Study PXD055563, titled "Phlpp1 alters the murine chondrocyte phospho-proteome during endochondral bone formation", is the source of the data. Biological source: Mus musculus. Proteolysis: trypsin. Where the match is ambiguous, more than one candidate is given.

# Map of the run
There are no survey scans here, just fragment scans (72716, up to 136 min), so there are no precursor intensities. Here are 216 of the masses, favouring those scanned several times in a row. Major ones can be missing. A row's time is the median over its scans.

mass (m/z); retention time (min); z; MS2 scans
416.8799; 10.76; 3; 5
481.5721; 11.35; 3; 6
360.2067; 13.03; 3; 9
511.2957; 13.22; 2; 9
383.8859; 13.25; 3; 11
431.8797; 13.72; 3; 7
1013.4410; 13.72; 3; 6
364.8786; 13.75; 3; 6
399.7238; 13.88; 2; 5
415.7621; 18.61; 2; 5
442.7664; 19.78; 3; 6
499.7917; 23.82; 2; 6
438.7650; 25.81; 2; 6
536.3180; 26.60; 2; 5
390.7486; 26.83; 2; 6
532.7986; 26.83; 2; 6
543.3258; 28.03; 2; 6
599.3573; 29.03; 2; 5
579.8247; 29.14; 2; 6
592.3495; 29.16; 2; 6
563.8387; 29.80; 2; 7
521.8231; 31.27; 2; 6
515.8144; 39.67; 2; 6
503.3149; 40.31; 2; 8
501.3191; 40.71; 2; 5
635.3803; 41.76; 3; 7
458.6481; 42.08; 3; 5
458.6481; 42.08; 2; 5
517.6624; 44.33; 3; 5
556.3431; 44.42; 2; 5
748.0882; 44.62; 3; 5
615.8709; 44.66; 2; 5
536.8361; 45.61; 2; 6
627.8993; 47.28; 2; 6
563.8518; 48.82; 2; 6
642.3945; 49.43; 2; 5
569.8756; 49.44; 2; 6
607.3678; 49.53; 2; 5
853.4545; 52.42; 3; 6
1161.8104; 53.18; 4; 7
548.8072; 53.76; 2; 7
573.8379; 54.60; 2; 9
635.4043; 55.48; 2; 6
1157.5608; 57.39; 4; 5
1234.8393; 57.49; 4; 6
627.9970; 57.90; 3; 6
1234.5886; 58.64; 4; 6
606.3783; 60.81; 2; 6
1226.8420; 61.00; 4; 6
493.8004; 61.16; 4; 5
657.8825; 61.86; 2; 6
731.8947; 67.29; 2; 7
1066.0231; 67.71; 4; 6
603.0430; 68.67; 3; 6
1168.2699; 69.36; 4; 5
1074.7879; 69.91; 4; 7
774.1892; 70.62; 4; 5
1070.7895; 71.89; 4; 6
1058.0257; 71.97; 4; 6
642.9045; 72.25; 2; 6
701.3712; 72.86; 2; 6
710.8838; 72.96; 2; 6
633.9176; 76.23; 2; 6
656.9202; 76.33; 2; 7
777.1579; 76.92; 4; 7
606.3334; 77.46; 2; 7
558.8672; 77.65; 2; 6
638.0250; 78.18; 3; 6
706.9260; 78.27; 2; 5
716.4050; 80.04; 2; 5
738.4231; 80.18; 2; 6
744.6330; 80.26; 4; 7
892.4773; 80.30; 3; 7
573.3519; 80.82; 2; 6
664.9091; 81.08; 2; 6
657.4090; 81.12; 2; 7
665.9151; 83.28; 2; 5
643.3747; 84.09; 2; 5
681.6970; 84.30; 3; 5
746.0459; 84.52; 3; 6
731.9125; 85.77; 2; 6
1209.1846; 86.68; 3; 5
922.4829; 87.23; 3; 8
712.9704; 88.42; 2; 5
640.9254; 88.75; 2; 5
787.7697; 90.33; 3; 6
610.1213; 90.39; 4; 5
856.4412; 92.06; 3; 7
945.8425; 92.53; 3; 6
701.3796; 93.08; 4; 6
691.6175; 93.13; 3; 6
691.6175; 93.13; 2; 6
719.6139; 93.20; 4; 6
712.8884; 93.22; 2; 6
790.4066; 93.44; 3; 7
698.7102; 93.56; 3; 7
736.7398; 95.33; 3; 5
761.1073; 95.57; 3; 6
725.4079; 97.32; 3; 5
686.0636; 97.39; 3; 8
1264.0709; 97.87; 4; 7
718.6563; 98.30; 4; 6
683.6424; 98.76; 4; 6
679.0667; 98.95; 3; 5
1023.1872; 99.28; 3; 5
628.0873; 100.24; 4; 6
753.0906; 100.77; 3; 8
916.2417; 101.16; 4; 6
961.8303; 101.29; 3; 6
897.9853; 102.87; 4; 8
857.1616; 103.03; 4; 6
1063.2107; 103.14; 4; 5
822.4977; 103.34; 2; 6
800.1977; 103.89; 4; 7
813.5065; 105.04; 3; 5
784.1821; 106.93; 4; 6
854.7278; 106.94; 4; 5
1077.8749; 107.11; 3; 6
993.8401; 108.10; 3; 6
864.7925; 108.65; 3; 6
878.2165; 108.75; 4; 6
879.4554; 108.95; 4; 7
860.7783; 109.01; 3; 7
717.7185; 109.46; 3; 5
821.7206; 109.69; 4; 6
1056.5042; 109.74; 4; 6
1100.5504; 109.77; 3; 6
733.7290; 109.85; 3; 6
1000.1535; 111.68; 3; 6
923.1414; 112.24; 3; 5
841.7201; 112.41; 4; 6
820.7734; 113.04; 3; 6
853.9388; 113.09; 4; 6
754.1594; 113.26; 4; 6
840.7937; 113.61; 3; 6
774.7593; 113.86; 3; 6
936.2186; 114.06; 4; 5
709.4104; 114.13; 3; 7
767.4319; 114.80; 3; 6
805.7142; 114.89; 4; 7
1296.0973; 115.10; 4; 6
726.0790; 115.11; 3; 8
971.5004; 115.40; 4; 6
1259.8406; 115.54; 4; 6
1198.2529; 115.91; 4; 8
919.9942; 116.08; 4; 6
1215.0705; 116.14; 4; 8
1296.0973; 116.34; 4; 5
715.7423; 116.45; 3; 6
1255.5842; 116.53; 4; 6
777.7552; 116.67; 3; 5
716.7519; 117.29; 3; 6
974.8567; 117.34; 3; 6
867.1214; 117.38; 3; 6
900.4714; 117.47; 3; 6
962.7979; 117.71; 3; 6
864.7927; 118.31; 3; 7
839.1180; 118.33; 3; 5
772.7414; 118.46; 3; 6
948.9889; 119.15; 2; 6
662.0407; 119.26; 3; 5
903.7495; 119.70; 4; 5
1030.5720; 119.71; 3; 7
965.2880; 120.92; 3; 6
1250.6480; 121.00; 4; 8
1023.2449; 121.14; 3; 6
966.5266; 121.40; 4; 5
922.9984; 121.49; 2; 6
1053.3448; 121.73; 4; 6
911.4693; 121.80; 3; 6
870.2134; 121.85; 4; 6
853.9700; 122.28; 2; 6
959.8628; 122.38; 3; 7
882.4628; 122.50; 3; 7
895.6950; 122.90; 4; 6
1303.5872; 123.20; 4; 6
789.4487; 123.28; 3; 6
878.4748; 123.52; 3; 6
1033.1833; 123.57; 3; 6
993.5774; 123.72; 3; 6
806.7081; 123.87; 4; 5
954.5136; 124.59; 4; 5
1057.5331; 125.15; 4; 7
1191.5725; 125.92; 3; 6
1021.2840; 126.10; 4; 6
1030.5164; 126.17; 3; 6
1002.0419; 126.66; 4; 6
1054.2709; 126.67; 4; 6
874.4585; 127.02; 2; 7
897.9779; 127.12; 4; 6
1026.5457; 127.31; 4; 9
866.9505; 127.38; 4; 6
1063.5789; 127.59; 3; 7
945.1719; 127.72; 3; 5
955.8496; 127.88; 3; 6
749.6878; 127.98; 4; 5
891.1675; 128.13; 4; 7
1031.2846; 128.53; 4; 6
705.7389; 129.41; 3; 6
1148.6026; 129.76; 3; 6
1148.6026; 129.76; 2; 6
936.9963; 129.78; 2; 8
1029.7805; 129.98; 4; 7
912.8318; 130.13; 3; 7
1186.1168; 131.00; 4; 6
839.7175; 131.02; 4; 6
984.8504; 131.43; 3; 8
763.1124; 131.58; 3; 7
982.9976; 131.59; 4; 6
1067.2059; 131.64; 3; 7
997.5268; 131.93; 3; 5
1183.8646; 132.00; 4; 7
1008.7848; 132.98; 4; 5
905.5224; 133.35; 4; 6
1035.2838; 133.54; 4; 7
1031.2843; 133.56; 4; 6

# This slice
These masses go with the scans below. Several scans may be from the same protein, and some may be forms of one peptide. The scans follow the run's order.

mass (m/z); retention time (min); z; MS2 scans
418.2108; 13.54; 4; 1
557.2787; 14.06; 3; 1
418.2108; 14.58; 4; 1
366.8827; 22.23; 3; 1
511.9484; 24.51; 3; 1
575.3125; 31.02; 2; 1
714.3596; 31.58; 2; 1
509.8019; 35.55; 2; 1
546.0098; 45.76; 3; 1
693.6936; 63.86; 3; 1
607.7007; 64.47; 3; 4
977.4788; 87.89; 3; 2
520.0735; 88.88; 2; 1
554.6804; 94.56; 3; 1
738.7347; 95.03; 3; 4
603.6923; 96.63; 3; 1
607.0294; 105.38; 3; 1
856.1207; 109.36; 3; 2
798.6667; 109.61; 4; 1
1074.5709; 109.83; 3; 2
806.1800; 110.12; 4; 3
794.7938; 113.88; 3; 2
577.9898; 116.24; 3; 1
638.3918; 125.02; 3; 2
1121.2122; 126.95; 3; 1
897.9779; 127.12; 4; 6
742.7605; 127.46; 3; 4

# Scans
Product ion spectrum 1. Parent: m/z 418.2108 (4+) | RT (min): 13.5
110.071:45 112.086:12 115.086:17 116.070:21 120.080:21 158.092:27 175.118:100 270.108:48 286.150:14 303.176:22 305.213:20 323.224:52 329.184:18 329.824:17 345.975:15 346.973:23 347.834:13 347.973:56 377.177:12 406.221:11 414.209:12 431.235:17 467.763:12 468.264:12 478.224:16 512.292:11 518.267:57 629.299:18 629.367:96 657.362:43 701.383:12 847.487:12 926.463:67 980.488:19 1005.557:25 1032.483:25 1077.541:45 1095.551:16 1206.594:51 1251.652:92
Peptide call: (tmtpro)-ASGHPGDPESQQR
Match confidence: 0.99
Competing matches: none found
Fragment annotation:
110.071 45 imm. H
112.086 12 imm. R-NH3
115.086 17 n/a
116.070 21 n/a
120.080 21 n/a
158.092 27 y1-NH3+
175.118 100 y1+
270.108 48 internal PGD
286.150 14 y2-NH3+
303.176 22 y2+
305.213 20 whole tag
323.224 52 n/a
329.184 18 b4++
329.824 17 n/a
345.975 15 n/a
346.973 23 n/a
347.834 13 n/a
347.973 56 n/a
377.177 12 n/a
406.221 11 b6++
414.209 12 y3-NH3+
431.235 17 y3+
467.763 12 n/a
468.264 12 n/a
478.224 16 n/a
512.292 11 n/a
518.267 57 y4+
629.299 18 y5-H2O+
629.367 96 a4+
657.362 43 b4+
701.383 12 n/a
847.487 12 n/a
926.463 67 b7+
980.488 19 n/a
1005.557 25 n/a
1032.483 25 n/a
1077.541 45 n/a
1095.551 16 n/a
1206.594 51 n/a
1251.652 92 n/a

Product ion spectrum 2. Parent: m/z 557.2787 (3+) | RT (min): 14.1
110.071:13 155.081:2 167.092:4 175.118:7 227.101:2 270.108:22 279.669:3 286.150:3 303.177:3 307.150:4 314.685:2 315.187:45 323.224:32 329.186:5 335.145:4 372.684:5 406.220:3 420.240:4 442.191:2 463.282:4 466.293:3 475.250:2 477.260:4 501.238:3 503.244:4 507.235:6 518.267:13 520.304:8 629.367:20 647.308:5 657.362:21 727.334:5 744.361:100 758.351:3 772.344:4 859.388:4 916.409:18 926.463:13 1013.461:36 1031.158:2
Same neutral mass as scan 1, in a different charge state. Recurring here: that scan's b4+, b4++, b6++, b7+, y1+, y2+ and y4+.
Peptide call: (tmtpro)-ASGHPGDPESQQR
Match confidence: 0.99
Competing matches: none found
Fragment annotation:
110.071 13 imm. H
155.081 2 internal PG
167.092 4 n/a
175.118 7 y1+
227.101 2 internal PE
270.108 22 internal PGD
279.669 3 n/a
286.150 3 y2-NH3+
303.177 3 y2+
307.150 4 n/a
314.685 2 n/a
315.187 45 n/a
323.224 32 n/a
329.186 5 b4++
335.145 4 n/a
372.684 5 y6++
406.220 3 b6++
420.240 4 n/a
442.191 2 internal PESQ
463.282 4 b2+
466.293 3 n/a
475.250 2 n/a
477.260 4 n/a
501.238 3 y4-NH3+
503.244 4 n/a
507.235 6 y9++
518.267 13 y4+
520.304 8 b3+
629.367 20 a4+
647.308 5 y5+
657.362 21 b4+
727.334 5 y6-NH3+
744.361 100 y6+
758.351 3 n/a
772.344 4 n/a
859.388 4 y7+
916.409 18 y8+
926.463 13 b7+
1013.461 36 y9+
1031.158 2 n/a

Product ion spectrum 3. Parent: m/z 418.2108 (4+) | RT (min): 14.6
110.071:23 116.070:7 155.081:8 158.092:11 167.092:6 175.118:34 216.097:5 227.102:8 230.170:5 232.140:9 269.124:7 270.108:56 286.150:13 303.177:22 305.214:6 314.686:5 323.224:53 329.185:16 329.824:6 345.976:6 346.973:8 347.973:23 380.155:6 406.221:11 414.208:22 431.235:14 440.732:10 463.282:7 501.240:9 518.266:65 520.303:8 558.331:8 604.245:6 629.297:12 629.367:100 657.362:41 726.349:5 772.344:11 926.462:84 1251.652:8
Same precursor as scan 1. Recurring here: that scan's b4+, b4++, b6++, b7+, y1+, y2+, y3+ and y4+.
Peptide call: (tmtpro)-ASGHPGDPESQQR
Match confidence: 0.99
Competing matches: none found
Fragment annotation:
110.071 23 imm. H
116.070 7 n/a
155.081 8 internal PG
158.092 11 y1-NH3+
167.092 6 n/a
175.118 34 y1+
216.097 5 internal SQ
227.102 8 internal PE
230.170 5 n/a
232.140 9 n/a
269.124 7 n/a
270.108 56 internal PGD
286.150 13 y2-NH3+
303.177 22 y2+
305.214 6 whole tag
314.686 5 n/a
323.224 53 n/a
329.185 16 b4++
329.824 6 n/a
345.976 6 n/a
346.973 8 n/a
347.973 23 n/a
380.155 6 n/a
406.221 11 b6++
414.208 22 y3-NH3+
431.235 14 y3+
440.732 10 n/a
463.282 7 b2+
501.240 9 y4-NH3+
518.266 65 y4+
520.303 8 b3+
558.331 8 n/a
604.245 6 n/a
629.297 12 y5-H2O+
629.367 100 a4+
657.362 41 b4+
726.349 5 y6-H2O+
772.344 11 n/a
926.462 84 b7+
1251.652 8 n/a

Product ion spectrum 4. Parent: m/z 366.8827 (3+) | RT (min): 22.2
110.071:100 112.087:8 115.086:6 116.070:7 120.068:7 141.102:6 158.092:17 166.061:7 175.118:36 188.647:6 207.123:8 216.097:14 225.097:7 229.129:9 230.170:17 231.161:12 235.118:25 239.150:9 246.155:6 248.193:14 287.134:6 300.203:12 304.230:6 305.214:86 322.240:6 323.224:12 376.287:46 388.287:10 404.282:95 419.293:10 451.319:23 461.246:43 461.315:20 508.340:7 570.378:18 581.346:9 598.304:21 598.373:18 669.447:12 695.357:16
Peptide call: (tmtpro)-VPHSQAR
Match confidence: 0.99
Competing matches: none found
Fragment annotation:
110.071 100 imm. H
112.087 8 imm. R-NH3
115.086 6 n/a
116.070 7 n/a
120.068 7 n/a
141.102 6 n/a
158.092 17 y1-NH3+
166.061 7 n/a
175.118 36 y1+
188.647 6 n/a
207.123 8 internal PH-CO
216.097 14 internal SQ
225.097 7 internal HS
229.129 9 y2-NH3+
230.170 17 n/a
231.161 12 n/a
235.118 25 internal PH
239.150 9 n/a
246.155 6 y2+
248.193 14 n/a
287.134 6 internal SQA
300.203 12 n/a
304.230 6 n/a
305.214 86 whole tag
322.240 6 n/a
323.224 12 n/a
376.287 46 a1+
388.287 10 n/a
404.282 95 b1+
419.293 10 n/a
451.319 23 n/a
461.246 43 y4+
461.315 20 n/a
508.340 7 n/a
570.378 18 n/a
581.346 9 n/a
598.304 21 y5+
598.373 18 n/a
669.447 12 n/a
695.357 16 y6+

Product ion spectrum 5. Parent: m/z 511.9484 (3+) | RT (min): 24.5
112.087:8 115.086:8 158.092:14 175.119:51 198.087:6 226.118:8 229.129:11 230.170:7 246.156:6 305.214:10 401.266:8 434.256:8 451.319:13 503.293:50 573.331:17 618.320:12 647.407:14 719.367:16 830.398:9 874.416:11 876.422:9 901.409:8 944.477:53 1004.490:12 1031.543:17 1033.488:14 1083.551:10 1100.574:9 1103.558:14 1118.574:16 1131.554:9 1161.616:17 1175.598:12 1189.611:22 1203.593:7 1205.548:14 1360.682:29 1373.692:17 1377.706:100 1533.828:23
Peptide call: (tmtpro)-ERPQTDSAVAR
Match confidence: 0.99
Competing matches: none found
Fragment annotation:
112.087 8 imm. R-NH3
115.086 8 n/a
158.092 14 y1-NH3+
175.119 51 y1+
198.087 6 n/a
226.118 8 internal PQ
229.129 11 y2-NH3+
230.170 7 n/a
246.156 6 y2+
305.214 10 whole tag
401.266 8 n/a
434.256 8 b1+
451.319 13 n/a
503.293 50 y5+
573.331 17 b2-NH3+
618.320 12 y6+
647.407 14 n/a
719.367 16 y7+
830.398 9 y8-NH3+
874.416 11 n/a
876.422 9 n/a
901.409 8 n/a
944.477 53 y9+
1004.490 12 n/a
1031.543 17 b6+
1033.488 14 n/a
1083.551 10 y10-NH3+
1100.574 9 y10+
1103.558 14 n/a
1118.574 16 b7+
1131.554 9 n/a
1161.616 17 a8+
1175.598 12 n/a
1189.611 22 b8+
1203.593 7 n/a
1205.548 14 n/a
1360.682 29 n/a
1373.692 17 n/a
1377.706 100 n/a
1533.828 23 p+

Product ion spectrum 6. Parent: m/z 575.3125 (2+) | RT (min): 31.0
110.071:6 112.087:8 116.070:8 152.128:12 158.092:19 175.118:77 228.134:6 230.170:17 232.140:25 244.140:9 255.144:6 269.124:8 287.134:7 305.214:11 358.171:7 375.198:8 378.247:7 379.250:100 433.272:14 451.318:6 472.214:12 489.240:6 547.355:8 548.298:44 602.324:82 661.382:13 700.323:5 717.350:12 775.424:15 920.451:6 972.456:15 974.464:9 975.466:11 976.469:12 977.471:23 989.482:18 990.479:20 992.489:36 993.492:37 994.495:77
Peptide call: (tmtpro)-QDLNAER
Match confidence: 0.99
Competing matches: none found
Fragment annotation:
110.071 6 n/a
112.087 8 imm. R-NH3
116.070 8 n/a
152.128 12 n/a
158.092 19 y1-NH3+
175.118 77 y1+
228.134 6 n/a
230.170 17 n/a
232.140 25 n/a
244.140 9 n/a
255.144 6 n/a
269.124 8 n/a
287.134 7 y2-NH3+
305.214 11 whole tag
358.171 7 y3-NH3+
375.198 8 y3+
378.247 7 n/a
379.250 100 n/a
433.272 14 b1+
451.318 6 n/a
472.214 12 y4-NH3+
489.240 6 y4+
547.355 8 n/a
548.298 44 b2+
602.324 82 y5+
661.382 13 b3+
700.323 5 y6-NH3+
717.350 12 y6+
775.424 15 b4+
920.451 6 n/a
972.456 15 n/a
974.464 9 n/a
975.466 11 n/a
976.469 12 n/a
977.471 23 n/a
989.482 18 n/a
990.479 20 n/a
992.489 36 n/a
993.492 37 n/a
994.495 77 n/a

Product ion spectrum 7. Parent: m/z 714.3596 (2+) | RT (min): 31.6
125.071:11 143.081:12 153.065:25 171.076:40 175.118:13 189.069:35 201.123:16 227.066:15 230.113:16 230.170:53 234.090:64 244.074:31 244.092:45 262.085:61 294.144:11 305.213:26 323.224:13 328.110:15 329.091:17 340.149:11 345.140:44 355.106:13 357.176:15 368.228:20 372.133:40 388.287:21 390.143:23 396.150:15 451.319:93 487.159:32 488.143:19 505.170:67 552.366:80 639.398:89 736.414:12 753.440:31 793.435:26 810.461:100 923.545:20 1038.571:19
Peptide call: C(cam)TQDLGNSTK(tmtpro)
Match confidence: 0.99
Competing matches: none found
Fragment annotation:
125.071 11 n/a
143.081 12 n/a
153.065 25 n/a
171.076 40 n/a
175.118 13 n/a
189.069 35 n/a
201.123 16 n/a
227.066 15 n/a
230.113 16 internal TQ
230.170 53 n/a
234.090 64 a2+
244.074 31 b2-H2O+
244.092 45 internal QD
262.085 61 b2+
294.144 11 n/a
305.213 26 whole tag
323.224 13 n/a
328.110 15 n/a
329.091 17 n/a
340.149 11 n/a
345.140 44 internal TQD
355.106 13 n/a
357.176 15 internal QDL
368.228 20 n/a
372.133 40 b3-H2O+
388.287 21 n/a
390.143 23 b3+
396.150 15 n/a
451.319 93 y1+
487.159 32 b4-H2O+
488.143 19 b4-NH3+
505.170 67 b4+
552.366 80 y2+
639.398 89 y3+
736.414 12 y4-NH3+
753.440 31 y4+
793.435 26 y5-NH3+
810.461 100 y5+
923.545 20 y6+
1038.571 19 y7+

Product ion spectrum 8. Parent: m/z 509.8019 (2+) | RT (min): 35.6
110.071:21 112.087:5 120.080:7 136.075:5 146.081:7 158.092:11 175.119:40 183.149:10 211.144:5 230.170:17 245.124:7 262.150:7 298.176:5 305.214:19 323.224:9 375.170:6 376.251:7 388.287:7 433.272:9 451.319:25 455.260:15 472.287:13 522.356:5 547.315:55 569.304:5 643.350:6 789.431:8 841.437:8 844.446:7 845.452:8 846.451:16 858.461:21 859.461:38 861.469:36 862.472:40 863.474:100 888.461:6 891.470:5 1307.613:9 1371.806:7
Peptide call: (tmtpro)-AGNPISR
Match confidence: 0.50
Competing matches: (tmtpro)-AGNPLSR, 0.50
I/L variants: identical fragment masses.
Fragment annotation for the leading candidate:
110.071 21 n/a
112.087 5 imm. R-NH3
120.080 7 n/a
136.075 5 n/a
146.081 7 n/a
158.092 11 y1-NH3+
175.119 40 y1+
183.149 10 n/a
211.144 5 n/a
230.170 17 n/a
245.124 7 y2-NH3+
262.150 7 y2+
298.176 5 internal PIS
305.214 19 whole tag
323.224 9 n/a
375.170 6 n/a
376.251 7 b1+
388.287 7 n/a
433.272 9 b2+
451.319 25 n/a
455.260 15 y4-NH3+
472.287 13 y4+
522.356 5 n/a
547.315 55 b3+
569.304 5 y5-NH3+
643.350 6 y6+
789.431 8 n/a
841.437 8 n/a
844.446 7 n/a
845.452 8 n/a
846.451 16 n/a
858.461 21 n/a
859.461 38 n/a
861.469 36 n/a
862.472 40 n/a
863.474 100 n/a
888.461 6 n/a
891.470 5 n/a
1307.613 9 n/a
1371.806 7 n/a

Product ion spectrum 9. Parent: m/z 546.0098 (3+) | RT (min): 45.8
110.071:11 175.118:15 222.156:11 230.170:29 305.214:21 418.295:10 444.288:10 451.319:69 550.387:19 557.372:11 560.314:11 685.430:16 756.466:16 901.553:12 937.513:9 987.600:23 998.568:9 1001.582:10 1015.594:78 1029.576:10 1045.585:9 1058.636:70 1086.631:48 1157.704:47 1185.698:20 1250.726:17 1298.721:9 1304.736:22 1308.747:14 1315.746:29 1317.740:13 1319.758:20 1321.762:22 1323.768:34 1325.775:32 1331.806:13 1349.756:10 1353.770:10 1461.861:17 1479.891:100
Peptide call: (tmtpro)-RLQAAGNAVK(tmtpro)
Match confidence: 0.90
Competing matches: none found
Fragment annotation:
110.071 11 n/a
175.118 15 n/a
222.156 11 n/a
230.170 29 n/a
305.214 21 whole tag
418.295 10 n/a
444.288 10 n/a
451.319 69 y1+
550.387 19 y2+
557.372 11 b2-NH3+
560.314 11 n/a
685.430 16 b3-NH3+
756.466 16 b4-NH3+
901.553 12 b6+
937.513 9 n/a
987.600 23 a7+
998.568 9 b7-NH3+
1001.582 10 n/a
1015.594 78 b7+
1029.576 10 n/a
1045.585 9 y8-NH3+
1058.636 70 a8+
1086.631 48 b8+
1157.704 47 a9+
1185.698 20 b9+
1250.726 17 n/a
1298.721 9 n/a
1304.736 22 n/a
1308.747 14 n/a
1315.746 29 n/a
1317.740 13 n/a
1319.758 20 n/a
1321.762 22 n/a
1323.768 34 n/a
1325.775 32 n/a
1331.806 13 n/a
1349.756 10 n/a
1353.770 10 n/a
1461.861 17 n/a
1479.891 100 n/a

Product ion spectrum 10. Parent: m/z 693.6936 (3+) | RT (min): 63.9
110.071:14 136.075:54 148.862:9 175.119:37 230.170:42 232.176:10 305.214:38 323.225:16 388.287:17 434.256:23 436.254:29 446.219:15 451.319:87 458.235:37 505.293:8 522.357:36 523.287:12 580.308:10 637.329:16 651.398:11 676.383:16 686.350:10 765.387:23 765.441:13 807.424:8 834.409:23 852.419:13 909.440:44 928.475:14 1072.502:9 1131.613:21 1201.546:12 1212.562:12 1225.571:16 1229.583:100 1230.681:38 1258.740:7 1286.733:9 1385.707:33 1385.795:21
Peptide call: (tmtpro)-MSGGQSGYELNEAK(tmtpro)
Match confidence: 0.99
Competing matches: none found
Fragment annotation:
110.071 14 n/a
136.075 54 imm. Y
148.862 9 n/a
175.119 37 n/a
230.170 42 n/a
232.176 10 n/a
305.214 38 whole tag
323.225 16 n/a
388.287 17 n/a
434.256 23 n/a
436.254 29 b1+
446.219 15 n/a
451.319 87 y1+
458.235 37 n/a
505.293 8 n/a
522.357 36 y2+
523.287 12 b2+
580.308 10 b3+
637.329 16 b4+
651.398 11 y3+
676.383 16 n/a
686.350 10 n/a
765.387 23 b5+
765.441 13 y4+
807.424 8 n/a
834.409 23 b6-H2O+
852.419 13 b6+
909.440 44 b7+
928.475 14 n/a
1072.502 9 b8+
1131.613 21 n/a
1201.546 12 b9+
1212.562 12 n/a
1225.571 16 n/a
1229.583 100 n/a
1230.681 38 n/a
1258.740 7 n/a
1286.733 9 n/a
1385.707 33 n/a
1385.795 21 n/a

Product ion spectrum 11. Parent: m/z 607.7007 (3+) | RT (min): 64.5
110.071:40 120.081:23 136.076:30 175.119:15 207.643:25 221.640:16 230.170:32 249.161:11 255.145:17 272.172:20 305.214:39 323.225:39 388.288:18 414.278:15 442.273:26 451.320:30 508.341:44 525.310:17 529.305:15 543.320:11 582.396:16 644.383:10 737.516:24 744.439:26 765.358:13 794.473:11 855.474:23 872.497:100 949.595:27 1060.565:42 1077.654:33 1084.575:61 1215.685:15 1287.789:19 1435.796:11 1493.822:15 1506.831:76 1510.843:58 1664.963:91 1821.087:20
Peptide call: (tmtpro)-K(tmtpro)PDQPLYVPR
Match confidence: 0.99
Competing matches: none found
Fragment annotation:
110.071 40 n/a
120.081 23 n/a
136.076 30 imm. Y
175.119 15 y1+
207.643 25 n/a
221.640 16 n/a
230.170 32 n/a
249.161 11 n/a
255.145 17 y2-NH3+
272.172 20 y2+
305.214 39 whole tag
323.225 39 n/a
388.288 18 n/a
414.278 15 n/a
442.273 26 n/a
451.320 30 n/a
508.341 44 n/a
525.310 17 n/a
529.305 15 n/a
543.320 11 n/a
582.396 16 n/a
644.383 10 n/a
737.516 24 b1+
744.439 26 y6+
765.358 13 n/a
794.473 11 n/a
855.474 23 y7-NH3+
872.497 100 y7+
949.595 27 b3+
1060.565 42 n/a
1077.654 33 b4+
1084.575 61 y9+
1215.685 15 n/a
1287.789 19 b6+
1435.796 11 n/a
1493.822 15 n/a
1506.831 76 n/a
1510.843 58 n/a
1664.963 91 n/a
1821.087 20 p+

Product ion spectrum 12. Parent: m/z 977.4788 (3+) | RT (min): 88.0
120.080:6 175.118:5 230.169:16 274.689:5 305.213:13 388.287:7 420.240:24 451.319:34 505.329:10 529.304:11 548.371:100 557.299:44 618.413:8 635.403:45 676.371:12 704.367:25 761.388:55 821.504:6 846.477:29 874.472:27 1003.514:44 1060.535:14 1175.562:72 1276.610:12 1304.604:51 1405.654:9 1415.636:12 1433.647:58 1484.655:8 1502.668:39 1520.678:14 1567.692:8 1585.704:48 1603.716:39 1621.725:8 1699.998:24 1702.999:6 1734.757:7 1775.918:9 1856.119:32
Peptide call: (tmtpro)-DHFGLEGDEESTMLEDSVSPK(tmtpro)
Match confidence: 0.99
Competing matches: none found
Fragment annotation:
120.080 6 imm. F
175.118 5 n/a
230.169 16 n/a
274.689 5 y2++
305.213 13 whole tag
388.287 7 n/a
420.240 24 b1+
451.319 34 y1+
505.329 10 n/a
529.304 11 a2+
548.371 100 y2+
557.299 44 b2+
618.413 8 n/a
635.403 45 y3+
676.371 12 a3+
704.367 25 b3+
761.388 55 b4+
821.504 6 y5+
846.477 29 a5+
874.472 27 b5+
1003.514 44 b6+
1060.535 14 b7+
1175.562 72 b8+
1276.610 12 a9+
1304.604 51 b9+
1405.654 9 a10+
1415.636 12 b10-H2O+
1433.647 58 b10+
1484.655 8 n/a
1502.668 39 b11-H2O+
1520.678 14 b11+
1567.692 8 n/a
1585.704 48 n/a
1603.716 39 b12-H2O+
1621.725 8 b12+
1699.998 24 n/a
1702.999 6 n/a
1734.757 7 b13-H2O+
1775.918 9 n/a
1856.119 32 n/a

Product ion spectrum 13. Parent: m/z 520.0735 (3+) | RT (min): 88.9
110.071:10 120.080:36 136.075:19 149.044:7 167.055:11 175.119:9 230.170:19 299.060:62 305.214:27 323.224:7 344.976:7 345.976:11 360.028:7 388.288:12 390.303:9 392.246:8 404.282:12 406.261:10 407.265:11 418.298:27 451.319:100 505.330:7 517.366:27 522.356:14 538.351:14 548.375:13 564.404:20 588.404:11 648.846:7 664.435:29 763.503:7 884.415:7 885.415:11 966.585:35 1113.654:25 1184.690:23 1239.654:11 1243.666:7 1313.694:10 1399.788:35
Peptide call: unidentified

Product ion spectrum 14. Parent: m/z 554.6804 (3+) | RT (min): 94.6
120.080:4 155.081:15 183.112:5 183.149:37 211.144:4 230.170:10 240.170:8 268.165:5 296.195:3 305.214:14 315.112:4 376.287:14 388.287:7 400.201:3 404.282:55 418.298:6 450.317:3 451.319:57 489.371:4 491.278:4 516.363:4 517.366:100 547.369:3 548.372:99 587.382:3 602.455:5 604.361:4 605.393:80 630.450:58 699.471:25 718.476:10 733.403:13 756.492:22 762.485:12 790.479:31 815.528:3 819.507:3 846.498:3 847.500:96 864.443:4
Peptide call: (tmtpro)-VLLC(cam)GPIGPK(tmtpro)
Match confidence: 0.99
Competing matches: none found
Fragment annotation:
120.080 4 n/a
155.081 15 internal GP
183.112 5 n/a
183.149 37 internal PI-CO
211.144 4 internal PI
230.170 10 n/a
240.170 8 n/a
268.165 5 internal GPI
296.195 3 n/a
305.214 14 whole tag
315.112 4 internal C(cam)GP
376.287 14 a1+
388.287 7 n/a
400.201 3 n/a
404.282 55 b1+
418.298 6 n/a
450.317 3 n/a
451.319 57 y1+
489.371 4 a2+
491.278 4 n/a
516.363 4 n/a
517.366 100 b2+
547.369 3 n/a
548.372 99 y2+
587.382 3 y3-H2O+
602.455 5 a3+
604.361 4 n/a
605.393 80 y3+
630.450 58 b3+
699.471 25 n/a
718.476 10 y4+
733.403 13 n/a
756.492 22 n/a
762.485 12 a4+
790.479 31 b4+
815.528 3 y5+
819.507 3 a5+
846.498 3 n/a
847.500 96 b5+
864.443 4 n/a

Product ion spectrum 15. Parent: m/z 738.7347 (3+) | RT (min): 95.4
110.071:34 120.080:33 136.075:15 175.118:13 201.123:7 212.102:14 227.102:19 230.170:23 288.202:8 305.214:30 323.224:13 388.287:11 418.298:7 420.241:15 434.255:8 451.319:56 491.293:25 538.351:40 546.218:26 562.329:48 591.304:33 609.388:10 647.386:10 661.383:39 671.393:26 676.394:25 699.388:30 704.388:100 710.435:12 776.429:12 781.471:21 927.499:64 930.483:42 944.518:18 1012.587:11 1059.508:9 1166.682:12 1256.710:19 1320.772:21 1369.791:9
Peptide call: (tmtpro)-N(deam)GNLPEFGDAIATASK(tmtpro)
Match confidence: 0.98
Competing matches: none found
Fragment annotation:
110.071 34 n/a
120.080 33 imm. F
136.075 15 n/a
175.118 13 n/a
201.123 7 n/a
212.102 14 n/a
227.102 19 n/a
230.170 23 n/a
288.202 8 n/a
305.214 30 whole tag
323.224 13 n/a
388.287 11 n/a
418.298 7 n/a
420.241 15 b1+
434.255 8 n/a
451.319 56 y1+
491.293 25 n/a
538.351 40 y2+
546.218 26 internal PEFGD
562.329 48 n/a
591.304 33 b3+
609.388 10 y3+
647.386 10 n/a
661.383 39 n/a
671.393 26 n/a
676.394 25 a4+
699.388 30 n/a
704.388 100 b4+
710.435 12 y4+
776.429 12 n/a
781.471 21 y5+
927.499 64 n/a
930.483 42 b6+
944.518 18 n/a
1012.587 11 n/a
1059.508 9 n/a
1166.682 12 n/a
1256.710 19 n/a
1320.772 21 n/a
1369.791 9 n/a

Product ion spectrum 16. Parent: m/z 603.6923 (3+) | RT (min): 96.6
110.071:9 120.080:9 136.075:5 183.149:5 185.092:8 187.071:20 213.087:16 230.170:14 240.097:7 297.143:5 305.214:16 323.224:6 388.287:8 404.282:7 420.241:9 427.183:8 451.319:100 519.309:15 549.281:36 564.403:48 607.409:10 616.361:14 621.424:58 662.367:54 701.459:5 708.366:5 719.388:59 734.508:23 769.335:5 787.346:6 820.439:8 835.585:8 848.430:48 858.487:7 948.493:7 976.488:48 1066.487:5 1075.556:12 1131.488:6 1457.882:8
Peptide call: (tmtpro)-DELGEQVLGLK(tmtpro)
Match confidence: 0.99
Competing matches: none found
Fragment annotation:
110.071 9 n/a
120.080 9 n/a
136.075 5 n/a
183.149 5 n/a
185.092 8 n/a
187.071 20 internal GE
213.087 16 n/a
230.170 14 n/a
240.097 7 n/a
297.143 5 n/a
305.214 16 whole tag
323.224 6 n/a
388.287 8 n/a
404.282 7 n/a
420.241 9 b1+
427.183 8 n/a
451.319 100 y1+
519.309 15 n/a
549.281 36 b2+
564.403 48 y2+
607.409 10 n/a
616.361 14 n/a
621.424 58 y3+
662.367 54 b3+
701.459 5 n/a
708.366 5 n/a
719.388 59 b4+
734.508 23 y4+
769.335 5 n/a
787.346 6 n/a
820.439 8 a5+
835.585 8 n/a
848.430 48 b5+
858.487 7 n/a
948.493 7 a6+
976.488 48 b6+
1066.487 5 n/a
1075.556 12 b7+
1131.488 6 n/a
1457.882 8 n/a

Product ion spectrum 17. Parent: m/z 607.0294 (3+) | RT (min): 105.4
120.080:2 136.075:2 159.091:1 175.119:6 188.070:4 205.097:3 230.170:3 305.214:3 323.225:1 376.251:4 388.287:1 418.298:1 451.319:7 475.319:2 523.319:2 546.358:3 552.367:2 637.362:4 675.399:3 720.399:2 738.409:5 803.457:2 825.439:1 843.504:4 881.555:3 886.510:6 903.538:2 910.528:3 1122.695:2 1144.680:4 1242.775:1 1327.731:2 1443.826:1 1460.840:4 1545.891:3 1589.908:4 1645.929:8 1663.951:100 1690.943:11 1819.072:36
Peptide call: (tmtpro)-AVAEQIPLLVQGVR with a sodium ion in place of a proton (+21.982 Da); the site is not settled
Match confidence: 0.40
Competing matches: none found
Fragment annotation:
120.080 2 n/a
136.075 2 n/a
159.091 1 n/a
175.119 6 y1+
188.070 4 n/a
205.097 3 n/a
230.170 3 n/a
305.214 3 whole tag
323.225 1 n/a
376.251 4 b1+
388.287 1 n/a
418.298 1 n/a
451.319 7 n/a
475.319 2 b2+
523.319 2 n/a
546.358 3 b3+
552.367 2 n/a
637.362 4 y11++
675.399 3 n/a
720.399 2 n/a
738.409 5 n/a
803.457 2 n/a
825.439 1 b5+
843.504 4 n/a
881.555 3 y8+
886.510 6 n/a
903.538 2 n/a
910.528 3 n/a
1122.695 2 y10+
1144.680 4 n/a
1242.775 1 n/a
1327.731 2 y12-NH3+
1443.826 1 y13+
1460.840 4 n/a
1545.891 3 b12+
1589.908 4 n/a
1645.929 8 n/a
1663.951 100 n/a
1690.943 11 n/a
1819.072 36 p+

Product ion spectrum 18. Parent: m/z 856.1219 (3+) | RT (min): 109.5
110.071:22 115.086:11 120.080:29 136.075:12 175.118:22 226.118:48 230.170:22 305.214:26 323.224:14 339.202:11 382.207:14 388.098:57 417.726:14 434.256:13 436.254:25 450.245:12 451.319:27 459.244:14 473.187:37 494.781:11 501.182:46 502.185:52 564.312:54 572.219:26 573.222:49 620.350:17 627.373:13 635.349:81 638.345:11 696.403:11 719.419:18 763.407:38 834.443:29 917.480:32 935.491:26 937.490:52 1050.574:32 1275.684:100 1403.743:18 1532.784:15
Peptide call: (tmtpro)-MQAQATVEGAPQLSMVGLFQR
Match confidence: 0.99
Competing matches: none found
Fragment annotation:
110.071 22 n/a
115.086 11 n/a
120.080 29 imm. F
136.075 12 n/a
175.118 22 y1+
226.118 48 internal PQ
230.170 22 n/a
305.214 26 whole tag
323.224 14 n/a
339.202 11 internal PQL
382.207 14 n/a
388.098 57 n/a
417.726 14 n/a
434.256 13 n/a
436.254 25 b1+
450.245 12 y3+
451.319 27 n/a
459.244 14 n/a
473.187 37 n/a
494.781 11 n/a
501.182 46 n/a
502.185 52 n/a
564.312 54 b2+
572.219 26 n/a
573.222 49 n/a
620.350 17 y5+
627.373 13 n/a
635.349 81 b3+
638.345 11 y11++
696.403 11 n/a
719.419 18 y6+
763.407 38 b4+
834.443 29 b5+
917.480 32 b6-H2O+
935.491 26 b6+
937.490 52 y8+
1050.574 32 y9+
1275.684 100 y11+
1403.743 18 y13+
1532.784 15 y14+

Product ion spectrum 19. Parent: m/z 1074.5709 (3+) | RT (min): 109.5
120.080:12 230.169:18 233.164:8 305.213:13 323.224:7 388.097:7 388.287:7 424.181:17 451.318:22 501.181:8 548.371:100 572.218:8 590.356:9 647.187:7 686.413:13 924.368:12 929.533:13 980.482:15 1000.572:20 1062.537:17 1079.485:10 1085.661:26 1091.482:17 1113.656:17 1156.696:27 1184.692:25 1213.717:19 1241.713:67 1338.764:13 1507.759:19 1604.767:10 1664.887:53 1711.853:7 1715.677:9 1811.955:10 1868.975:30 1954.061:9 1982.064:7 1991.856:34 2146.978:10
Peptide call: (tmtpro)-ERIPEALAGPPNDFGLFLSDDDPK(tmtpro)
Match confidence: 0.99
Competing matches: none found
Fragment annotation:
120.080 12 imm. F
230.169 18 n/a
233.164 8 n/a
305.213 13 whole tag
323.224 7 n/a
388.097 7 n/a
388.287 7 n/a
424.181 17 internal PPND
451.318 22 y1+
501.181 8 n/a
548.371 100 y2+
572.218 8 n/a
590.356 9 b2+
647.187 7 n/a
686.413 13 b3-NH3+
924.368 12 n/a
929.533 13 b5+
980.482 15 y6+
1000.572 20 b6+
1062.537 17 n/a
1079.485 10 n/a
1085.661 26 a7+
1091.482 17 n/a
1113.656 17 b7+
1156.696 27 a8+
1184.692 25 b8+
1213.717 19 a9+
1241.713 67 b9+
1338.764 13 b10+
1507.759 19 n/a
1604.767 10 n/a
1664.887 53 b13+
1711.853 7 n/a
1715.677 9 n/a
1811.955 10 b14+
1868.975 30 b15+
1954.061 9 a16+
1982.064 7 b16+
1991.856 34 n/a
2146.978 10 n/a

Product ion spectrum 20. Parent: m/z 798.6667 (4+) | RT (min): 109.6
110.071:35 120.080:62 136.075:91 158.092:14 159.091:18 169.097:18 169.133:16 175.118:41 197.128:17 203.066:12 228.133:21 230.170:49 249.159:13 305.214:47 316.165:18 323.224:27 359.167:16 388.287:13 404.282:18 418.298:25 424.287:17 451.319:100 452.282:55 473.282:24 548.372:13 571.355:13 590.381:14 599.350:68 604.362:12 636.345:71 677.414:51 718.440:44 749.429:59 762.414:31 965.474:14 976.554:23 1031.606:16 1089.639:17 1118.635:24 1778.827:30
Peptide call: (tmtpro)-FFYSDQNVDSRDPVQLNLLYVQAR
Match confidence: 0.90
Competing matches: none found
Fragment annotation:
110.071 35 n/a
120.080 62 imm. F
136.075 91 imm. Y
158.092 14 y1-NH3+
159.091 18 n/a
169.097 18 n/a
169.133 16 internal PV-CO
175.118 41 y1+
197.128 17 internal PV
203.066 12 internal SD
228.133 21 internal VQ
230.170 49 n/a
249.159 13 n/a
305.214 47 whole tag
316.165 18 n/a
323.224 27 n/a
359.167 16 internal DSR
388.287 13 n/a
404.282 18 n/a
418.298 25 n/a
424.287 17 a1+
451.319 100 n/a
452.282 55 b1+
473.282 24 y4+
548.372 13 n/a
571.355 13 a2+
590.381 14 n/a
599.350 68 b2+
604.362 12 n/a
636.345 71 y5+
677.414 51 n/a
718.440 44 n/a
749.429 59 y6+
762.414 31 b3+
965.474 14 n/a
976.554 23 y8+
1031.606 16 n/a
1089.639 17 y9+
1118.635 24 n/a
1778.827 30 b12+
Likely interfering peptide: (tmtpro)-VSVQLEASPAFLAVPEK(tmtpro)/3 at m/z 798.47, with 451.319 [y1+], 590.381 [b3+], 677.414 [y3+], 718.440 [b4+], 1031.606 [b7+], 1118.635 [b8+]

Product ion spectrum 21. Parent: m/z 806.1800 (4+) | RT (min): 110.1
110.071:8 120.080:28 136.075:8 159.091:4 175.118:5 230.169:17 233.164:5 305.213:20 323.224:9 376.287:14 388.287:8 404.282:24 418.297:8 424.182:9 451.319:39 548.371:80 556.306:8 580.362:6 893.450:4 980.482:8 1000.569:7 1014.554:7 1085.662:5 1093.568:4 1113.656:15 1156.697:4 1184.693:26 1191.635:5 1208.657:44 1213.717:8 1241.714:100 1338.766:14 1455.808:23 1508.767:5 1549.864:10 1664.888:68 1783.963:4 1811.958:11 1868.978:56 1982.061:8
The same neutral mass as scan 19, at another charge. Shared peaks include scan 19's b10+, b13+, b14+, b15+, b16+, y1+, y2+ and y6+.
Peptide call: (tmtpro)-ERIPEALAGPPNDFGLFLSDDDPK(tmtpro)
Match confidence: 0.99
Competing matches: none found
Fragment annotation:
110.071 8 n/a
120.080 28 imm. F
136.075 8 n/a
159.091 4 n/a
175.118 5 n/a
230.169 17 n/a
233.164 5 n/a
305.213 20 whole tag
323.224 9 n/a
376.287 14 n/a
388.287 8 n/a
404.282 24 n/a
418.297 8 n/a
424.182 9 internal PPND
451.319 39 y1+
548.371 80 y2+
556.306 8 n/a
580.362 6 n/a
893.450 4 y5+
980.482 8 y6+
1000.569 7 b6+
1014.554 7 n/a
1085.662 5 a7+
1093.568 4 y7+
1113.656 15 b7+
1156.697 4 a8+
1184.693 26 b8+
1191.635 5 n/a
1208.657 44 n/a
1213.717 8 a9+
1241.714 100 b9+
1338.766 14 b10+
1455.808 23 n/a
1508.767 5 n/a
1549.864 10 b12+
1664.888 68 b13+
1783.963 4 a14+
1811.958 11 b14+
1868.978 56 b15+
1982.061 8 b16+

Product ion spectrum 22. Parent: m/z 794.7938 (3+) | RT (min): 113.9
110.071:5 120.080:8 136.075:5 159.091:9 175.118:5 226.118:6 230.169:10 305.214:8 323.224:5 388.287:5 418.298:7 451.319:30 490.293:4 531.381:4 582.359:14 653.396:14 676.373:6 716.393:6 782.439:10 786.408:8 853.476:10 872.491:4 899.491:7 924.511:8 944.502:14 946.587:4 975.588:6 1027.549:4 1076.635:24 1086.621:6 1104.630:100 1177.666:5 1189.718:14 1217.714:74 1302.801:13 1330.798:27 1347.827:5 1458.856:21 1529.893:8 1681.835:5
Peptide call: (tmtpro)-RVAGSVTELIQAAEAMK(tmtpro)
Match confidence: 0.99
Competing matches: none found
Fragment annotation:
110.071 5 n/a
120.080 8 n/a
136.075 5 n/a
159.091 9 n/a
175.118 5 n/a
226.118 6 n/a
230.169 10 n/a
305.214 8 whole tag
323.224 5 n/a
388.287 5 n/a
418.298 7 n/a
451.319 30 y1+
490.293 4 n/a
531.381 4 n/a
582.359 14 y2+
653.396 14 y3+
676.373 6 n/a
716.393 6 n/a
782.439 10 y4+
786.408 8 n/a
853.476 10 y5+
872.491 4 n/a
899.491 7 n/a
924.511 8 y6+
944.502 14 n/a
946.587 4 n/a
975.588 6 b7+
1027.549 4 n/a
1076.635 24 a8+
1086.621 6 b8-H2O+
1104.630 100 b8+
1177.666 5 n/a
1189.718 14 a9+
1217.714 74 b9+
1302.801 13 a10+
1330.798 27 b10+
1347.827 5 n/a
1458.856 21 b11+
1529.893 8 b12+
1681.835 5 n/a

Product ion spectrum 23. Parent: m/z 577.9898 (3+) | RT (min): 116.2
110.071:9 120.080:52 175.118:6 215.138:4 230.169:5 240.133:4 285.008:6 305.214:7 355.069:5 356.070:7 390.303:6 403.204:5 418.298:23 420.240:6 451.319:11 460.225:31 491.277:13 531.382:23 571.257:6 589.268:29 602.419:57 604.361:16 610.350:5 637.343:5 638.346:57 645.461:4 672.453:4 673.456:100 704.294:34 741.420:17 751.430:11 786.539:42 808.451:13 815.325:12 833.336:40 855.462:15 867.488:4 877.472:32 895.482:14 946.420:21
Peptide call: (tmtpro)-LLAALLEDEGGNGR
Match confidence: 0.99
Competing matches: none found
Fragment annotation:
110.071 9 n/a
120.080 52 n/a
175.118 6 y1+
215.138 4 n/a
230.169 5 n/a
240.133 4 n/a
285.008 6 n/a
305.214 7 whole tag
355.069 5 n/a
356.070 7 n/a
390.303 6 a1+
403.204 5 y4+
418.298 23 b1+
420.240 6 n/a
451.319 11 n/a
460.225 31 y5+
491.277 13 n/a
531.382 23 b2+
571.257 6 y6-H2O+
589.268 29 y6+
602.419 57 b3+
604.361 16 n/a
610.350 5 n/a
637.343 5 n/a
638.346 57 n/a
645.461 4 a4+
672.453 4 n/a
673.456 100 b4+
704.294 34 y7+
741.420 17 n/a
751.430 11 n/a
786.539 42 b5+
808.451 13 n/a
815.325 12 y8-H2O+
833.336 40 y8+
855.462 15 n/a
867.488 4 n/a
877.472 32 n/a
895.482 14 n/a
946.420 21 y9+

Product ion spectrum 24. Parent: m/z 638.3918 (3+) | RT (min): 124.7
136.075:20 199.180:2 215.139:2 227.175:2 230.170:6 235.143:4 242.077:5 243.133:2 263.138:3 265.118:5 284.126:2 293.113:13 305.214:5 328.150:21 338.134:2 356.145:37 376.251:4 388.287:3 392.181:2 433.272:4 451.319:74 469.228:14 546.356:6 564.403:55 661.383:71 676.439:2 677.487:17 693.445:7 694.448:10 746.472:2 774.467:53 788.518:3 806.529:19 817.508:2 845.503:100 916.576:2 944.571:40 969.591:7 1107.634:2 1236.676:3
Peptide call: (tmtpro)-AGIDLAVYELLK(tmtpro)
Match confidence: 0.99
Competing matches: none found
Fragment annotation:
136.075 20 imm. Y
199.180 2 internal LL-CO
215.139 2 internal EL-CO
227.175 2 internal LL
230.170 6 n/a
235.143 4 internal VY-CO
242.077 5 n/a
243.133 2 internal EL
263.138 3 internal VY
265.118 5 internal YE-CO
284.126 2 n/a
293.113 13 internal YE
305.214 5 whole tag
328.150 21 n/a
338.134 2 n/a
356.145 37 n/a
376.251 4 b1+
388.287 3 n/a
392.181 2 internal VYE
433.272 4 b2+
451.319 74 y1+
469.228 14 n/a
546.356 6 b3+
564.403 55 y2+
661.383 71 b4+
676.439 2 n/a
677.487 17 y3+
693.445 7 n/a
694.448 10 n/a
746.472 2 a5+
774.467 53 b5+
788.518 3 y4-H2O+
806.529 19 y4+
817.508 2 a6+
845.503 100 b6+
916.576 2 a7+
944.571 40 b7+
969.591 7 y5+
1107.634 2 b8+
1236.676 3 b9+

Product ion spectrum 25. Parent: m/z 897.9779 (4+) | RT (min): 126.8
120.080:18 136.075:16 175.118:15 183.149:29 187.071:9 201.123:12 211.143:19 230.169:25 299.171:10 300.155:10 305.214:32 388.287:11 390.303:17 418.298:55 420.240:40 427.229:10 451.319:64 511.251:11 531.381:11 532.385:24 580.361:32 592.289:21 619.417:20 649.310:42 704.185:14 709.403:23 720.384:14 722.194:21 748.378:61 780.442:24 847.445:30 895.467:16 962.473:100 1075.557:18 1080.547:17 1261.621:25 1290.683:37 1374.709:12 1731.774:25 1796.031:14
Peptide call: (tmtpro)-N(deam)GDGVVDIGELQQGLQSLGIPLGQDAEEK(tmtpro)
Match confidence: 0.98
Competing matches: none found
Fragment annotation:
120.080 18 n/a
136.075 16 n/a
175.118 15 n/a
183.149 29 internal IP-CO
187.071 9 internal GE
201.123 12 internal SL
211.143 19 internal IP
230.169 25 n/a
299.171 10 internal QGL
300.155 10 internal IGE
305.214 32 whole tag
388.287 11 n/a
390.303 17 n/a
418.298 55 n/a
420.240 40 b1+
427.229 10 internal LQQG
451.319 64 y1+
511.251 11 internal PLGQD
531.381 11 n/a
532.385 24 n/a
580.361 32 y2+
592.289 21 b3+
619.417 20 n/a
649.310 42 b4+
704.185 14 n/a
709.403 23 y3+
720.384 14 a5+
722.194 21 n/a
748.378 61 b5+
780.442 24 y4+
847.445 30 b6+
895.467 16 y5+
962.473 100 b7+
1075.557 18 b8+
1080.547 17 y7+
1261.621 25 b10+
1290.683 37 y9+
1374.709 12 b11+
1731.774 25 n/a
1796.031 14 n/a

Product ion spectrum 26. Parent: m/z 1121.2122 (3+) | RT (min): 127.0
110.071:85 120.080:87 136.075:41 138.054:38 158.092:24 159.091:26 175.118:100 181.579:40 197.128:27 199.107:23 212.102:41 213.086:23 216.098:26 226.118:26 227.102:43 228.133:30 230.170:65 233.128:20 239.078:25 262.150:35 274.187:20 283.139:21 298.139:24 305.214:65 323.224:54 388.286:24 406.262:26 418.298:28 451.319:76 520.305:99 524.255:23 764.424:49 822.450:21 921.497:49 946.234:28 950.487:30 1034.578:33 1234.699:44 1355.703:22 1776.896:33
Peptide call: (tmtpro)-TNPFGETEDGSFPEAEDSLLQQMFIVR
Match confidence: 0.90
Competing matches: none found
Fragment annotation:
110.071 85 n/a
120.080 87 imm. F
136.075 41 n/a
138.054 38 n/a
158.092 24 y1-NH3+
159.091 26 n/a
175.118 100 y1+
181.579 40 n/a
197.128 27 n/a
199.107 23 n/a
212.102 41 n/a
213.086 23 n/a
216.098 26 n/a
226.118 26 n/a
227.102 43 n/a
228.133 30 n/a
230.170 65 n/a
233.128 20 n/a
239.078 25 n/a
262.150 35 n/a
274.187 20 y2+
283.139 21 n/a
298.139 24 internal PEA
305.214 65 whole tag
323.224 54 n/a
388.286 24 n/a
406.262 26 b1+
418.298 28 n/a
451.319 76 n/a
520.305 99 b2+
524.255 23 n/a
764.424 49 b4+
822.450 21 n/a
921.497 49 y7+
946.234 28 n/a
950.487 30 b6+
1034.578 33 y8+
1234.699 44 y10+
1355.703 22 n/a
1776.896 33 n/a

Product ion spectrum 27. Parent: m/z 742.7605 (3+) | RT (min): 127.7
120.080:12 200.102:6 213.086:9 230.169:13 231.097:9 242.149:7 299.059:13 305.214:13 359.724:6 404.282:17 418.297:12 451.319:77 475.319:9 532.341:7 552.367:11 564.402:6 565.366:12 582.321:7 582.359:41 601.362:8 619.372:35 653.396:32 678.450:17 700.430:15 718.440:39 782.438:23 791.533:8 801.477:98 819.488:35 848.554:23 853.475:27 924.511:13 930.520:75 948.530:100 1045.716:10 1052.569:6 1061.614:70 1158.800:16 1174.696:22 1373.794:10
Compared with scan 22, the neutral mass is about 156.10 Da lighter. Shared peaks include that scan's y1+, y2+, y3+, y4+, y5+ and y6+. Moved by the same mass: scan 22's b7+ to 819.488 (b6+ here), b8+ to 948.530 (b7+ here), b9+ to 1061.614 (b8+ here), b10+ to 1174.696 (b9+ here), b12+ to 1373.794 (b11+ here).
Peptide call: (tmtpro)-VAGSVTELIQAAEAMK(tmtpro)
Match confidence: 0.99
Competing matches: none found
Fragment annotation:
120.080 12 n/a
200.102 6 internal QA
213.086 9 internal TE-H2O
230.169 13 n/a
231.097 9 internal TE
242.149 7 internal IQ
299.059 13 n/a
305.214 13 whole tag
359.724 6 n/a
404.282 17 b1+
418.297 12 n/a
451.319 77 y1+
475.319 9 b2+
532.341 7 b3+
552.367 11 n/a
564.402 6 n/a
565.366 12 n/a
582.321 7 n/a
582.359 41 y2+
601.362 8 b4-H2O+
619.372 35 b4+
653.396 32 y3+
678.450 17 n/a
700.430 15 b5-H2O+
718.440 39 b5+
782.438 23 y4+
791.533 8 n/a
801.477 98 b6-H2O+
819.488 35 b6+
848.554 23 n/a
853.475 27 y5+
924.511 13 y6+
930.520 75 b7-H2O+
948.530 100 b7+
1045.716 10 n/a
1052.569 6 y7+
1061.614 70 b8+
1158.800 16 n/a
1174.696 22 b9+
1373.794 10 b11+

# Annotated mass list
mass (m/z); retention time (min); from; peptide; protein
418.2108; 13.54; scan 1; (tmtpro)-ASGHPGDPESQQR; Tln1
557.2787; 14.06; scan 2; (tmtpro)-ASGHPGDPESQQR; Tln1
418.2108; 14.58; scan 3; (tmtpro)-ASGHPGDPESQQR; Tln1
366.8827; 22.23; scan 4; (tmtpro)-VPHSQAR; Abhd11
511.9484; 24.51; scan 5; (tmtpro)-ERPQTDSAVAR; R3hcc1
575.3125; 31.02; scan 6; (tmtpro)-QDLNAER; Wwc2
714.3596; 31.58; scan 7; C(cam)TQDLGNSTK(tmtpro); Tln1
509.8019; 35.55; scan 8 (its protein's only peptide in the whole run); (tmtpro)-AGNPISR (I or L uncertain); Tarbp1 (or a close relative) (rests on one peptide)
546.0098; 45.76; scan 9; (tmtpro)-RLQAAGNAVK(tmtpro); Tln1
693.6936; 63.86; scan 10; (tmtpro)-MSGGQSGYELNEAK(tmtpro); Wwc2
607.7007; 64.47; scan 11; (tmtpro)-K(tmtpro)PDQPLYVPR; R3hcc1
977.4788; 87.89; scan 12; (tmtpro)-DHFGLEGDEESTMLEDSVSPK(tmtpro); Tln1
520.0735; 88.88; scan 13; no label; -
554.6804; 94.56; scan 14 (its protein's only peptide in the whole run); (tmtpro)-VLLC(cam)GPIGPK(tmtpro); Adpgk (rests on one peptide)
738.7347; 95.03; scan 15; (tmtpro)-N(deam)GNLPEFGDAIATASK(tmtpro); Tln1
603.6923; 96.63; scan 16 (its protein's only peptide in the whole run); (tmtpro)-DELGEQVLGLK(tmtpro); Rnf40 (rests on one peptide)
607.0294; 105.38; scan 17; (tmtpro)-AVAEQIPLLVQGVR with a sodium ion in place of a proton (+21.982 Da) (unlocalised) (only a guess); Tln1, if the peptide is right
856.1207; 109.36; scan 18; (tmtpro)-MQAQATVEGAPQLSMVGLFQR; Slc25a24
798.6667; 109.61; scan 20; (tmtpro)-FFYSDQNVDSRDPVQLNLLYVQAR; Tln1 (or a close relative)
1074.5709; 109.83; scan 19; (tmtpro)-ERIPEALAGPPNDFGLFLSDDDPK(tmtpro); Tln1
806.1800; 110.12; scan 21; (tmtpro)-ERIPEALAGPPNDFGLFLSDDDPK(tmtpro); Tln1
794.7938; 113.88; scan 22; (tmtpro)-RVAGSVTELIQAAEAMK(tmtpro); Tln1
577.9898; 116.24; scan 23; (tmtpro)-LLAALLEDEGGNGR; Tln1
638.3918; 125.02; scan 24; (tmtpro)-AGIDLAVYELLK(tmtpro); Slc25a24
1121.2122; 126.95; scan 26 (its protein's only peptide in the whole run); (tmtpro)-TNPFGETEDGSFPEAEDSLLQQMFIVR; Appl2 (rests on one peptide)
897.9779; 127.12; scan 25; (tmtpro)-N(deam)GDGVVDIGELQQGLQSLGIPLGQDAEEK(tmtpro); Slc25a24
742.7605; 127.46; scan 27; (tmtpro)-VAGSVTELIQAAEAMK(tmtpro); Tln1

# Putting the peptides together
- Scans 1, 2, 3, 7, 9, 12, 15, 19, 20, 21, 22, 23 and 27: 10 peptides of Talin-1 (Tln1, P26039). These scans cover residues 34-57, 197-220, 407-427, 593-606, 1087-1096, 1172-1184, 1416-1431, 2275-2291 and 2455-2464 of its 2541 residues. 1 of the peptides could also come from a close relative. Scan 17 may belong here too.
- Scans 5 and 11: 2 peptides of R3H and coiled-coil domain-containing protein 1 (R3hcc1, Q8BSI6). These scans cover residues 132-141 and 452-462 of its 488 residues.
- Scans 6 and 10: 2 peptides of Protein WWC2 (Wwc2, Q6NXJ0). These scans cover residues 206-219 and 1133-1139 of its 1187 residues.
- Scans 18, 24 and 25: 3 peptides of Mitochondrial adenyl nucleotide antiporter SLC25A24 (Slc25a24, Q8BMD8). These scans cover residues 34-62, 356-367 and 411-431 of its 475 residues.